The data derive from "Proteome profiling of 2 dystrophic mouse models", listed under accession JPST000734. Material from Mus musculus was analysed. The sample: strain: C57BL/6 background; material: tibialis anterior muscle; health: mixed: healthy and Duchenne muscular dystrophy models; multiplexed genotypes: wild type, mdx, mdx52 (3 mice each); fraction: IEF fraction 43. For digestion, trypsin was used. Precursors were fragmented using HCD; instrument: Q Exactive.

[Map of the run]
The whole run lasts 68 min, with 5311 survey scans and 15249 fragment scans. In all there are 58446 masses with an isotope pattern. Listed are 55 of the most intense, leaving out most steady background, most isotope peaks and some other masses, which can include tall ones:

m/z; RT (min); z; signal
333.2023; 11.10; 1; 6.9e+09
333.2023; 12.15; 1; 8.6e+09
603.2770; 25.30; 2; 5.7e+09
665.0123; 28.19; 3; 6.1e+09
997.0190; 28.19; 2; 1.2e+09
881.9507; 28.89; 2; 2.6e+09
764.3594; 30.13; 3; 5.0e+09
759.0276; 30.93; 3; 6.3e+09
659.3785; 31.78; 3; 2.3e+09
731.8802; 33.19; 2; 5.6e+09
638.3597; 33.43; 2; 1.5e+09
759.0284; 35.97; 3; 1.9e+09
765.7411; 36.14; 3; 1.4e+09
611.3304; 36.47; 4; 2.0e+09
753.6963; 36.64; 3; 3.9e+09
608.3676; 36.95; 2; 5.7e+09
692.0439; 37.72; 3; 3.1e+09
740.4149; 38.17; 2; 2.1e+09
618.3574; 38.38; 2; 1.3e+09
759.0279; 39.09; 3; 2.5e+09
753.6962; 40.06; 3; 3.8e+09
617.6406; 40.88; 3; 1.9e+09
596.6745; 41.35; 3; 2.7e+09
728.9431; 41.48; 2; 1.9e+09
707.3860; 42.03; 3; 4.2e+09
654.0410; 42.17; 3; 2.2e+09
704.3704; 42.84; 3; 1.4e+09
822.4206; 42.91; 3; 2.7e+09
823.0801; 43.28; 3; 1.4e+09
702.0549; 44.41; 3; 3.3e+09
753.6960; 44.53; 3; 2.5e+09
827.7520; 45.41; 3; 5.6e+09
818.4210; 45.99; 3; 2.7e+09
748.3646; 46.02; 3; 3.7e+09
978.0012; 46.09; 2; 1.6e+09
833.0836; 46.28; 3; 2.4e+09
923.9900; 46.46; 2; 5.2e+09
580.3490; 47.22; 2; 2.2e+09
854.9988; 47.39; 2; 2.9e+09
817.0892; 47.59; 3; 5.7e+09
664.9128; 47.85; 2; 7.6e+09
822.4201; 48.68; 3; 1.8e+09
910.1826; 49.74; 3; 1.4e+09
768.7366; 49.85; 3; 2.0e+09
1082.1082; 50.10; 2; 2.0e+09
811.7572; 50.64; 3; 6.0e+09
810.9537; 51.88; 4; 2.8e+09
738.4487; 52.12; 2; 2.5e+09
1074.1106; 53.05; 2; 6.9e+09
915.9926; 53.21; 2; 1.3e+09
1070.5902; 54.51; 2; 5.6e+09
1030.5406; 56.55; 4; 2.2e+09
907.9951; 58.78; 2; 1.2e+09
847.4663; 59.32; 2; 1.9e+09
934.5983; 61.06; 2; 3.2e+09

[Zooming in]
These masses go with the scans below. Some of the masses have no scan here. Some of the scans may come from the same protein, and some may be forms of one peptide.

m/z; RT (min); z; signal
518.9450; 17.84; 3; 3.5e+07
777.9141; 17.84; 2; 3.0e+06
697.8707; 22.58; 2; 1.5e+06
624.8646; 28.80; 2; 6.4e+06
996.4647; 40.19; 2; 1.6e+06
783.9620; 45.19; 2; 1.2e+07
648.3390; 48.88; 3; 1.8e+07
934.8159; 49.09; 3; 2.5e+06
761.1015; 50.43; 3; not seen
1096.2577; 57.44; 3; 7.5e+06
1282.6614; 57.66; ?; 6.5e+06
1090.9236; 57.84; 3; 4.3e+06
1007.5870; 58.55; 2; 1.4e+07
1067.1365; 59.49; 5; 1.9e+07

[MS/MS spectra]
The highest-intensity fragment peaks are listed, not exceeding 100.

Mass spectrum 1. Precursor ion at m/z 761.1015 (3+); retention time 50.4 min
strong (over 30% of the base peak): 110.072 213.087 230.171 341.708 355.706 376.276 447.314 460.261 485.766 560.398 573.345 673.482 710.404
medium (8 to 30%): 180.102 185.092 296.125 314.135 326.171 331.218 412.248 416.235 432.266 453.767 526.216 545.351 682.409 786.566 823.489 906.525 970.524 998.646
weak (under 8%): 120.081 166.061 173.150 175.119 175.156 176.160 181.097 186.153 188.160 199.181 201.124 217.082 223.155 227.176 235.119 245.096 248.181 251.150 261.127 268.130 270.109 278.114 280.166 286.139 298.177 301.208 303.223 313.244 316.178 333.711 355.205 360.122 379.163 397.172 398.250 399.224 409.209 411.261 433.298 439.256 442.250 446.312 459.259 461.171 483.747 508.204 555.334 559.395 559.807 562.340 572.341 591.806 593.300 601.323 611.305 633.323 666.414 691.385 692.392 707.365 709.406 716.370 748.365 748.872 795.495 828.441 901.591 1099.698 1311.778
Call: [TMT6plex]-TQ[Deamidated]IHIM[Oxidation]PDTPDIILAK[TMT6plex]
P(correct): 99%
Annotated peaks: b4 2+ 355.706, b3 573.345, immonium H 110.072, b2 460.261, y2 447.314, b4 710.404, y3 560.398, internal PD 213.087, y1 376.276, intact tag 230.171, y4 673.482, b6 2+ 485.766, b5 2+ 412.248, b5 823.489, internal PDI 326.171, internal PDT 314.135, a3 545.351, internal PDT-H2O 296.125, y7 998.646, a4 682.409, b6-CH4SO 906.525, y5 786.566, internal PD-CO 185.092, internal PDTPD 526.216, a2 432.266, b6 970.524, b1 331.218, b8 2+ 591.806, internal PDII 439.256, a5 795.495, y6 901.591, internal IH 251.150, internal DT 217.082, internal M[Oxidation]P 245.096, y10 1311.778, b11 2+ iso1 748.872, internal II-CO 199.181, b11 2+ 748.365, y8 1099.698, b2-H2O 442.250, internal M[Oxidation]PD 360.122, b3-H2O 555.334, internal II 227.176, b9-H2O 2+ 633.323, internal IH-CO 223.155, b4-H2O 692.392, internal IM[Oxidation] 261.127, internal M[Oxidation]PDT 461.171, a1 303.223

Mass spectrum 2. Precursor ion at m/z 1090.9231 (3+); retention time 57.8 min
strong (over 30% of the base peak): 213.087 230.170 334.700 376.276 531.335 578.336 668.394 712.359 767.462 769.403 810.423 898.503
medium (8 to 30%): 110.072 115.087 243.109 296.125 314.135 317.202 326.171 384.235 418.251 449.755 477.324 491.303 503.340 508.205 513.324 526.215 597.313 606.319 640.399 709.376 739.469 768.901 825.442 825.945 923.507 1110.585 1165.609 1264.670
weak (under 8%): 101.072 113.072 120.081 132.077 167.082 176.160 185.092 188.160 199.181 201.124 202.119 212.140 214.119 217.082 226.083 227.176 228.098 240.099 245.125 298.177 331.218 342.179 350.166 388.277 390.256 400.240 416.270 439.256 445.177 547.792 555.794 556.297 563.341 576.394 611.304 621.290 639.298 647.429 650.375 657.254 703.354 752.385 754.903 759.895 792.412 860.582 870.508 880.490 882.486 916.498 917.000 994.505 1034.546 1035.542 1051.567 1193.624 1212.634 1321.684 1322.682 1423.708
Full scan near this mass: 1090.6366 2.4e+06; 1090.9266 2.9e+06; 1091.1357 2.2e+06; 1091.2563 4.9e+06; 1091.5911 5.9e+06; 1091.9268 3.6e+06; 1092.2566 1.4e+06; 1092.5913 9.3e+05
Call: [TMT6plex]-TSIHVMPDTPDILLSRVNQITMSDK[TMT6plex] isolated at M+1
P(correct): 60%
Runners-up: [TMT6plex]-TSIHVMPDTPDILLSRVN[Deamidated]QITMSDK[TMT6plex] - 30%
The 1 Da shift has two readings: isotope or deamidation.
Annotated peaks (best match): y1 376.276, b6 898.503, b4 668.394, b5 767.462, intact tag 230.170, y5 810.423, b11 2+ 712.359, b3 531.335, y3 578.336, internal PD 213.087, b4 2+ 334.700, b12 2+ iso1 769.403, internal PDT 314.135, internal PDTPD 526.215, immonium H 110.072, b2 418.251, b12 2+ 768.901, y4 709.376, b5 2+ 384.235, y6 923.507, b13 2+ iso1 825.945, y2 491.303, internal PDI 326.171, a3 503.340, b9 2+ 606.319, b13 2+ 825.442, internal PDT-H2O 296.125, a4 640.399, y8 1165.609, b6 2+ 449.755, internal NQ 243.109, b8 1110.585, b9-H2O 2+ 597.313, a5 739.469, y9 1264.670, b3-H2O 513.324, internal PDTPDI 639.298, b1 331.218, internal PDIL 439.256, b8 2+ iso1 556.297, internal PD-CO 185.092, b9-H2O 1193.624, b8 2+ 555.794, b11-H2O 2+ 703.354, internal DT 217.082, a2 390.256, y7 1051.567, b2-H2O 400.240, internal SI 201.124, a6 870.508, b12-H2O 2+ 759.895, internal VN 214.119, internal IL 227.176, b15-H2O 2+ iso1 917.000, internal MPDT 445.177, b11 1423.708, y7-NH3 iso1 1035.542, immonium Q 101.072, internal IL-CO 199.181, internal VNQ 342.179, b6-H2O 880.490, y7-NH3 1034.546, y5-H2O 792.412, b15-H2O 2+ 916.498

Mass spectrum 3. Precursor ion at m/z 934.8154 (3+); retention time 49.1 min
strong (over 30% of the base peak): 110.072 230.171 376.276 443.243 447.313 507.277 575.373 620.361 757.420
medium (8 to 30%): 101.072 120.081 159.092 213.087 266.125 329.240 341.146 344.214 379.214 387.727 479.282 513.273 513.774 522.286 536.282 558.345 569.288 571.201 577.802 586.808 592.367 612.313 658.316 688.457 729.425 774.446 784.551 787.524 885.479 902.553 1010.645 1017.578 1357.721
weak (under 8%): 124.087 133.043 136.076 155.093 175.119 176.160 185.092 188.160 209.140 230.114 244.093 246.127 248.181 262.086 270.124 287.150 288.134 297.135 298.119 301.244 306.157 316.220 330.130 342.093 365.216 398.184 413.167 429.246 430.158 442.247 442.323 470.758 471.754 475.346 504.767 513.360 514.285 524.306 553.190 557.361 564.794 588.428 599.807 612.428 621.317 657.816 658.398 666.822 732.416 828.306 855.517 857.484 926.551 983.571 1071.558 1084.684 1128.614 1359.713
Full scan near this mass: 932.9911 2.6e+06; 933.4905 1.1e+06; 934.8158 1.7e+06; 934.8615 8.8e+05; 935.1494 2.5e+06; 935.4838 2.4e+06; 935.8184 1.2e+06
Call: [TMT6plex]-NYLHQWTC[Carbamidomethyl]LPDQN[Deamidated]DVIQAK[TMT6plex]
P(correct): 99%
Annotated peaks: b3 620.361, b5 2+ 443.243, immonium H 110.072, y1 376.276, intact tag 230.171, b2 507.277, y2 447.313, b4 757.420, y3 575.373, b4 2+ 379.214, y4 688.457, b7-H2O 2+ 577.802, b5 885.479, b1 344.214, a2 479.282, y5 787.524, y6 902.553, a4 729.425, internal PD 213.087, internal PDQ 341.146, a3 592.367, y3-NH3 558.345, b6 2+ 536.282, y7 1017.578, immonium W 159.092, immonium Q 101.072, internal PDQN[Deamidated]D 571.201, y10 1357.721, b7 2+ 586.808, internal HQ 266.125, internal WT-H2O 270.124, y3-H2O 557.361, immonium C(cam) 133.043, b8 2+ 666.822, a5 857.484, internal PD-CO 185.092, immonium Y 136.076, b6 1071.558, b8-H2O 2+ 657.816, internal WT 288.134, internal TC[Carbamidomethyl] 262.086, internal N[Deamidated]DV 330.130, a1 316.220, y8-NH3 1128.614, internal DQ 244.093

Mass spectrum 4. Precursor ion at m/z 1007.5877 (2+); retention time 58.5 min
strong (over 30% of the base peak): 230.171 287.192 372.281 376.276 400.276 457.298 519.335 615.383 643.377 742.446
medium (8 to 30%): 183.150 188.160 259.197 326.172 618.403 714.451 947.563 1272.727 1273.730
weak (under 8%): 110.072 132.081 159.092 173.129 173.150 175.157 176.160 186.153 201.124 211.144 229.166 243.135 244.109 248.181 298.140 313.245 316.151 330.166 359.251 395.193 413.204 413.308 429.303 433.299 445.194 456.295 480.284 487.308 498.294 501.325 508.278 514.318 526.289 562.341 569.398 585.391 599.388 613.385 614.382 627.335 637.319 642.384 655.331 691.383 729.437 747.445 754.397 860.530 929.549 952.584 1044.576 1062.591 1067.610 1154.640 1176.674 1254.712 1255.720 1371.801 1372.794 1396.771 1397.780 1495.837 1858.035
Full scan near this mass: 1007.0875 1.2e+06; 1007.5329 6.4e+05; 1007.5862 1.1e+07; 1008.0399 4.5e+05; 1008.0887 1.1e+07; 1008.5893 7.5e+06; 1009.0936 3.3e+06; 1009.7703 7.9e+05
Call: [TMT6plex]-GIGWVPIDSLEVE[Methyl]K[TMT6plex]
P(correct): 90%
Annotated peaks: b4 643.377, a4 615.383, b3 457.298, intact tag 230.171, b1 287.192, b5 742.446, y1 376.276, y2 519.335, a2 372.281, b2 400.276, a5 714.451, y3 618.403, y9 iso1 1273.730, y9 1272.727, y6 947.563, internal PID 326.172, a1 259.197, internal PI-CO 183.150, y4 747.445, b8 1067.610, internal PIDSLE 655.331, y7 1062.591, internal PIDS 413.204, internal PI 211.144, y5 860.530, a3 429.303, immonium W 159.092, y2-H2O 501.325, b11 iso1 1397.780, internal SL 201.124, y10 iso1 1372.794, y10 1371.801, internal IDS-H2O 298.140, internal LE 243.135, internal GW 244.109, internal SL-CO 173.129, internal DSLE 445.194, b7 952.584, b11 1396.771, internal PIDSL 526.289, y9-H2O iso1 1255.720, y1-NH3 359.251, y9-H2O 1254.712, y6-H2O 929.549, internal IDS 316.151, internal SLE 330.166, b9 1154.640, y7-H2O 1044.576, y4-H2O 729.437, b12 1495.837

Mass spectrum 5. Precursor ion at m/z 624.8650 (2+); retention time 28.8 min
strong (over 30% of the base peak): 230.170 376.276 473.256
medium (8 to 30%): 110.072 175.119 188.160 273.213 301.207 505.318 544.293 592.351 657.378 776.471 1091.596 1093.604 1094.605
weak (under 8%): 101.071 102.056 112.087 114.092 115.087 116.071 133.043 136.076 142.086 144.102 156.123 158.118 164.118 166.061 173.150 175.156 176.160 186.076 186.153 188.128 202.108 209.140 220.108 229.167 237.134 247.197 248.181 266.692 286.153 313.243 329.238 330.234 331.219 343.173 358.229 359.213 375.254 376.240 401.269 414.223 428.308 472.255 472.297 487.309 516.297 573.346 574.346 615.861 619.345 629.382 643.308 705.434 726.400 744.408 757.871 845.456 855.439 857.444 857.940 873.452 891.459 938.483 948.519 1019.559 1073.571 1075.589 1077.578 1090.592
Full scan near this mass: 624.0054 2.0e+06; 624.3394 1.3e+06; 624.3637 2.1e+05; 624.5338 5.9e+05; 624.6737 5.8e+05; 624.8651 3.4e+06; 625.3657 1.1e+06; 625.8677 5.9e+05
Call: [TMT6plex]-AGDALSEK[TMT6plex]
P(correct): 99%
Annotated peaks: intact tag 230.170, b3 473.256, y1 376.276, y5 776.471, b4 544.293, y3 592.351, b1 301.207, a1 273.213, b5 657.378, y2 505.318, y4 705.434, b6 744.408, b2 358.229, b7 873.452, y7 948.519, a5 629.382, immonium E 102.056, y2-H2O 487.309, precursor-H2O 2+ 615.861, a7 845.456, a2 330.234, b6-H2O 726.400, b7-H2O 855.439, a4 516.297

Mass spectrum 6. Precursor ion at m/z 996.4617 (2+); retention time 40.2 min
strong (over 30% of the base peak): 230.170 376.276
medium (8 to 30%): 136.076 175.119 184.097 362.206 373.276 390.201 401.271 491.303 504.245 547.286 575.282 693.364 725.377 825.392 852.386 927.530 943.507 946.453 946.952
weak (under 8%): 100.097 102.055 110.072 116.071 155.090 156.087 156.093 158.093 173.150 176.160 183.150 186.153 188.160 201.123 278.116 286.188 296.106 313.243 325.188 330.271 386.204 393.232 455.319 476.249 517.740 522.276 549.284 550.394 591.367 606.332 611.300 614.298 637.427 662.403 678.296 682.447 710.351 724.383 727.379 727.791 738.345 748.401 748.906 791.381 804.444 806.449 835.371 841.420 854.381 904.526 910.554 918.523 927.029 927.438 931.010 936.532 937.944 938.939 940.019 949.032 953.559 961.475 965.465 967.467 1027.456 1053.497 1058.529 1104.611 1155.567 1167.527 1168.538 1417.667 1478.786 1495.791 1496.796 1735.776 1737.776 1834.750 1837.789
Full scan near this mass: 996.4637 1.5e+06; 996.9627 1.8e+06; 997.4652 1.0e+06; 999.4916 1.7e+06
Call: [TMT6plex]-C[Carbamidomethyl]NAYNISDVC[Carbamidomethyl]YK[Succinyl]R
P(correct): 90%
Annotated peaks: intact tag 230.170, y1 175.119, b2 504.245, b1 390.201, b3 575.282, b5 852.386, a1 362.206, y5 825.392, a3 547.286, immonium Y 136.076, b4 738.345, b8 iso1 1168.538, b8 1167.527, y1-NH3 158.093, a2 476.249, a4 710.351, y7 1027.456, y2-NH3 386.204, b5-NH3 835.371, b6 965.465

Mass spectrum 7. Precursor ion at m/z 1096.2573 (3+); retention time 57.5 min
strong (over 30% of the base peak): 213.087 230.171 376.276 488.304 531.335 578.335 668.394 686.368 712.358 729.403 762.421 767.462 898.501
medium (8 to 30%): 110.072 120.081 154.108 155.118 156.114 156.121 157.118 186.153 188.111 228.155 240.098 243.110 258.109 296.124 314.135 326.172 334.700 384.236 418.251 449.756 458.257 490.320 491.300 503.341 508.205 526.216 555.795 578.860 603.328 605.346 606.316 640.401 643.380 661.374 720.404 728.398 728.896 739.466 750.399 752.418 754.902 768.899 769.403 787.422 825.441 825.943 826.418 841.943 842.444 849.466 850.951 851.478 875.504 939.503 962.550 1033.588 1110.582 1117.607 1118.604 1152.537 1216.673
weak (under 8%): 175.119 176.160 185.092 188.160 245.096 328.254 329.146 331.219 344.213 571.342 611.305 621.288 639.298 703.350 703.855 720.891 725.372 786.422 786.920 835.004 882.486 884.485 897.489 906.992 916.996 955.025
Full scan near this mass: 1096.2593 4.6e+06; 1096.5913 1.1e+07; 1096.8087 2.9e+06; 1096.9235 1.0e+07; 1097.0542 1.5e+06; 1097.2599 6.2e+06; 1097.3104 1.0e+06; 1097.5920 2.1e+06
Call: [TMT6plex]-TSIHVMPDTPDILLSRVNQITM[Oxidation]SDK[TMT6plex] isolated at M+1
P(correct): 70%
Runners-up: [TMT6plex]-TSIHVMPDTPDILLSRVN[Deamidated]QITM[Oxidation]SDK[TMT6plex] - 20%; [TMT6plex]-TSIHVMPDTPDILLSRVNQ[Deamidated]ITM[Oxidation]SDK[TMT6plex] - 10%
The 1 Da shift has two readings: isotope or deamidation.
Annotated peaks (best match): intact tag 230.171, y1 376.276, b6 898.501, b4 668.394, b5 767.462, b11 2+ 712.358, y5-CH4SO 762.421, b3 531.335, internal PD 213.087, y3 578.335, internal PDTPD 526.216, b12 2+ iso1 769.403, b4 2+ 334.700, internal PDT 314.135, b13 2+ iso1 825.943, y5 826.418, y4-CH4SO 661.374, b2 418.251, b5 2+ 384.236, b12 2+ 768.899, immonium H 110.072, y6-CH4SO 875.504, internal PDI 326.172, a4 640.401, internal PDT-H2O 296.124, y2 491.300, b13 2+ 825.441, a3 503.341, b6 2+ 449.756, b9 2+ 606.316, b8 2+ 555.795, internal NQ 243.110, y8-CH4SO iso1 1118.604, a5 739.466, y9-CH4SO 1216.673, b8 1110.582, y8-CH4SO 1117.607, y6 939.503, internal PD-CO 185.092, y4 725.372, b11-H2O 2+ iso1 703.855, b1 331.219, b11-H2O 2+ 703.350, internal PDTPDI 639.298

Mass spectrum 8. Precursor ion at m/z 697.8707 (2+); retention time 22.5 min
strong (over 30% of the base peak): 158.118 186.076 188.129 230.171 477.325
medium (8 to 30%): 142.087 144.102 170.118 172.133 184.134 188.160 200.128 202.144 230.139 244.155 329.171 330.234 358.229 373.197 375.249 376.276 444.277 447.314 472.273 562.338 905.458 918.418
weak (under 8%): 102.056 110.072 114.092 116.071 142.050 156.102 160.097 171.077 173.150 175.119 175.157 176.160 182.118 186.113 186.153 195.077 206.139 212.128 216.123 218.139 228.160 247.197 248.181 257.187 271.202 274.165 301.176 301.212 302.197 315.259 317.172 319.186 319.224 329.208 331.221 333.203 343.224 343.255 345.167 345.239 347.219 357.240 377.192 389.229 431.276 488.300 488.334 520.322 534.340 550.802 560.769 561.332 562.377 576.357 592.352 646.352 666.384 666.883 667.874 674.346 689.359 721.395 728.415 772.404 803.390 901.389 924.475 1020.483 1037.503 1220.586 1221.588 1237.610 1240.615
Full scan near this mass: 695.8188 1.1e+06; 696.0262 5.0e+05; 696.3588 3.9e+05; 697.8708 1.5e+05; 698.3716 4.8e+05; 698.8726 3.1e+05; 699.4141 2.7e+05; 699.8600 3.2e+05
Call: [TMT6plex]-QNW[Oxidation]EDTK[TMT6plex]
P(correct): 90%
Annotated peaks: intact tag 230.171, y2 477.325, b1 358.229, y1 376.276, b2 472.273, a1 330.234, y5-H2O 905.458, b5 918.418, a2 444.277, y3 592.352, precursor-NH3 2+ 689.359, b4 803.390, b3 674.346, b5-NH3 901.389, immonium E 102.056, a3 646.352, y6 1037.503, y4 721.395, y6-NH3 1020.483

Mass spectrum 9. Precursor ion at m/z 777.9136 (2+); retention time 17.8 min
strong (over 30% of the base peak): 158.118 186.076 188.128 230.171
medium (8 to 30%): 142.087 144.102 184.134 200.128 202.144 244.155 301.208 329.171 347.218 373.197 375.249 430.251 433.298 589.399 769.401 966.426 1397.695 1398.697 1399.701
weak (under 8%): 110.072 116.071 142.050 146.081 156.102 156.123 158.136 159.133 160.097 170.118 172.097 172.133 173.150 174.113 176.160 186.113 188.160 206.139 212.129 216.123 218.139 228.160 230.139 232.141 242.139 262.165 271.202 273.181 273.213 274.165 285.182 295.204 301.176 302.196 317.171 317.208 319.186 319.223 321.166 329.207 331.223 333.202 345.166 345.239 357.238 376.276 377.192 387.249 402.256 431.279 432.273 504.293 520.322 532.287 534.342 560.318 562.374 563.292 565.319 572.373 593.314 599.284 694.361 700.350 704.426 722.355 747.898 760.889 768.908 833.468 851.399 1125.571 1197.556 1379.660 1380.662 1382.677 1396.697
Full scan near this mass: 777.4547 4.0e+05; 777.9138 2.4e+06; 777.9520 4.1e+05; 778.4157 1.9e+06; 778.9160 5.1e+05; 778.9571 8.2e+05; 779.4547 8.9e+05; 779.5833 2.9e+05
Call: [TMT6plex]-AEYEEDRGK[TMT6plex]
P(correct): 99%
Annotated peaks: intact tag 230.171, y3 589.399, b2 430.251, b6 966.426, b1 301.208, y2 433.298, precursor-NH3 2+ 769.401, a1 273.213, b4 722.355, y4 704.426, y3-NH3 572.373, b3 593.314, a2 402.256, y1 376.276, y7 1125.571, precursor-H2O 2+ 768.908, y7 2+ 563.292, b5 851.399, y5 833.468, a3 565.319, a4 694.361

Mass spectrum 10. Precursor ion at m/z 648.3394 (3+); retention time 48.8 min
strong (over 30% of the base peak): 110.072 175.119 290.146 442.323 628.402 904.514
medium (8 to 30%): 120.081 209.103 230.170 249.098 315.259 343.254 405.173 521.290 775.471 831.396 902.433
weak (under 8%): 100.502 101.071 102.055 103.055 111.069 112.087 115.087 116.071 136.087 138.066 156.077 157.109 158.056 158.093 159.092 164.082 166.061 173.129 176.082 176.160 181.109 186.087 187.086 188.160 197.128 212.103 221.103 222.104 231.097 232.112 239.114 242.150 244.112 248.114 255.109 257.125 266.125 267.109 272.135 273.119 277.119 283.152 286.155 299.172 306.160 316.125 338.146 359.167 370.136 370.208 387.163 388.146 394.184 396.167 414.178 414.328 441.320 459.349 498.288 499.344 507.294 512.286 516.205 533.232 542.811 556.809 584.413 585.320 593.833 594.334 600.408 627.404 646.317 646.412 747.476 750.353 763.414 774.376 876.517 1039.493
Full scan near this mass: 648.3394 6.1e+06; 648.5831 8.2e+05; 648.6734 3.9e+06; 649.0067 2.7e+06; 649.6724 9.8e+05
Call: [TMT6plex]-LVWFEHAGQIQN[Deamidated]DR
P(correct): 99%
Annotated peaks: immonium H 110.072, y2 290.146, y1 175.119, b2 442.323, b5 904.514, b3 628.402, b1 343.254, intact tag 230.170, immonium F 120.081, b4 775.471, b6 2+ 521.290, y7 831.396, internal HA 209.103, y3 405.173, a1 315.259, y8 902.433, internal EH-H2O 249.098, y2-NH3 273.119, y1-NH3 158.093, internal EH 267.109, a5 876.517, a3 600.408, immonium W 159.092, a4 747.476, immonium E 102.055, a2 414.328, internal HA-CO 181.109, b8 2+ 585.320, internal GQ 186.087, b7 2+ 556.809, internal AGQ 257.125, immonium R-NH3 112.087, y3-H2O 387.163, immonium Q 101.071, y4 533.232, y4-NH3 516.205, y5 646.317, y2-H2O 272.135, y3-NH3 388.146, internal EH-CO 239.114, internal HAGQ 394.184, y1-H2O 157.109, internal FE 277.119, internal QI 242.150, y9 1039.493, internal FEH 414.178, b6-H2O 2+ 512.286, internal VW 286.155, internal GQI 299.172, internal QIQ 370.208, internal FEH-H2O 396.167, internal HAG 266.125, internal EHA 338.146, y6 774.376

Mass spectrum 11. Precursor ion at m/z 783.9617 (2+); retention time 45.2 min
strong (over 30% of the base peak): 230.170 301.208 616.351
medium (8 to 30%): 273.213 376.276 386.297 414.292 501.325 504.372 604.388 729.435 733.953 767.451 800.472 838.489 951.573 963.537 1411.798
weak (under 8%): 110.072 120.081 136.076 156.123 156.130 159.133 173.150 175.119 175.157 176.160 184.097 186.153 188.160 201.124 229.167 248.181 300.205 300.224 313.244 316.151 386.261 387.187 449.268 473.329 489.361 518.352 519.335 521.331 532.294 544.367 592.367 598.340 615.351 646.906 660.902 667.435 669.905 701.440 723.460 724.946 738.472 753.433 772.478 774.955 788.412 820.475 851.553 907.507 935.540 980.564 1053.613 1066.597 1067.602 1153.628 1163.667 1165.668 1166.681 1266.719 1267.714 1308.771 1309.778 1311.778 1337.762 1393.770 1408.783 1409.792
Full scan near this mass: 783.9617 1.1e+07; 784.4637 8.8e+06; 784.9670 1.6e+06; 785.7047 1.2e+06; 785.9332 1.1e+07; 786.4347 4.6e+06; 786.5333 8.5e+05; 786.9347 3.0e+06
Call: [TMT6plex]-ALSDIAYK[Succinyl]K[TMT6plex]
P(correct): 90%
Annotated peaks: intact tag 230.170, b4 616.351, b1 301.208, a1 273.213, b6 800.472, b2 414.292, y1 376.276, b5 729.435, y2 604.388, y4 838.489, y5 951.573, y3 767.451, b7 963.537, b3 501.325, a2 386.297, y7 1153.628, a5 701.440, immonium Y 136.076, y8 iso1 1267.714, y8 1266.719, a3 473.329, b4-H2O 598.340, a7 935.540, y6 iso1 1067.602, internal SDIA 387.187, precursor-H2O 2+ 774.955, y6 1066.597, internal LSD 316.151, internal LS 201.124, a6 772.478, y4-H2O 820.475

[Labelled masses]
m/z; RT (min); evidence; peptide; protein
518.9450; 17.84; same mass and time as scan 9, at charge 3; [TMT6plex]-AEYEEDRGK[TMT6plex]; Neb
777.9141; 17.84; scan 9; [TMT6plex]-AEYEEDRGK[TMT6plex]; Neb
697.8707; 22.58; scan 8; [TMT6plex]-QNW[Oxidation]EDTK[TMT6plex]; Neb
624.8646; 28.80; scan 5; [TMT6plex]-AGDALSEK[TMT6plex]; Neb
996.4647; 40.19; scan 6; [TMT6plex]-C[Carbamidomethyl]NAYNISDVC[Carbamidomethyl]YK[Succinyl]R; Neb
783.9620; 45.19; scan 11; [TMT6plex]-ALSDIAYK[Succinyl]K[TMT6plex]; Neb
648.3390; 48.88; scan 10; [TMT6plex]-LVWFEHAGQIQN[Deamidated]DR; Neb
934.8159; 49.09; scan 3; [TMT6plex]-NYLHQWTC[Carbamidomethyl]LPDQN[Deamidated]DVIQAK[TMT6plex]; Neb
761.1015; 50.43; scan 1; [TMT6plex]-TQ[Deamidated]IHIM[Oxidation]PDTPDIILAK[TMT6plex]; Neb
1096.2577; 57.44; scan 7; [TMT6plex]-TSIHVMPDTPDILLSRVNQITM[Oxidation]SDK[TMT6plex] isolated at M+1 (uncertain); Neb
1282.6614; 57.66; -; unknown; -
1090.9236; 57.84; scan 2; [TMT6plex]-TSIHVMPDTPDILLSRVNQITMSDK[TMT6plex] isolated at M+1 (uncertain); Neb
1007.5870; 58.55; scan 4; [TMT6plex]-GIGWVPIDSLEVE[Methyl]K[TMT6plex]; Neb
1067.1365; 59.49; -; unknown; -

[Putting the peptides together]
- Scans 1, 2, 3, 4, 5, 6, 7, 8, 9, 10 and 11: 10 peptides of Nebulin (Neb, A0A571BF58). These scans cover residues 169-175, 231-239, 455-463, 1214-1221, 1281-1293, 1685-1698, 1753-1777, 2378-2396, 2484-2499 and 4997-5010 of its 7523 residues.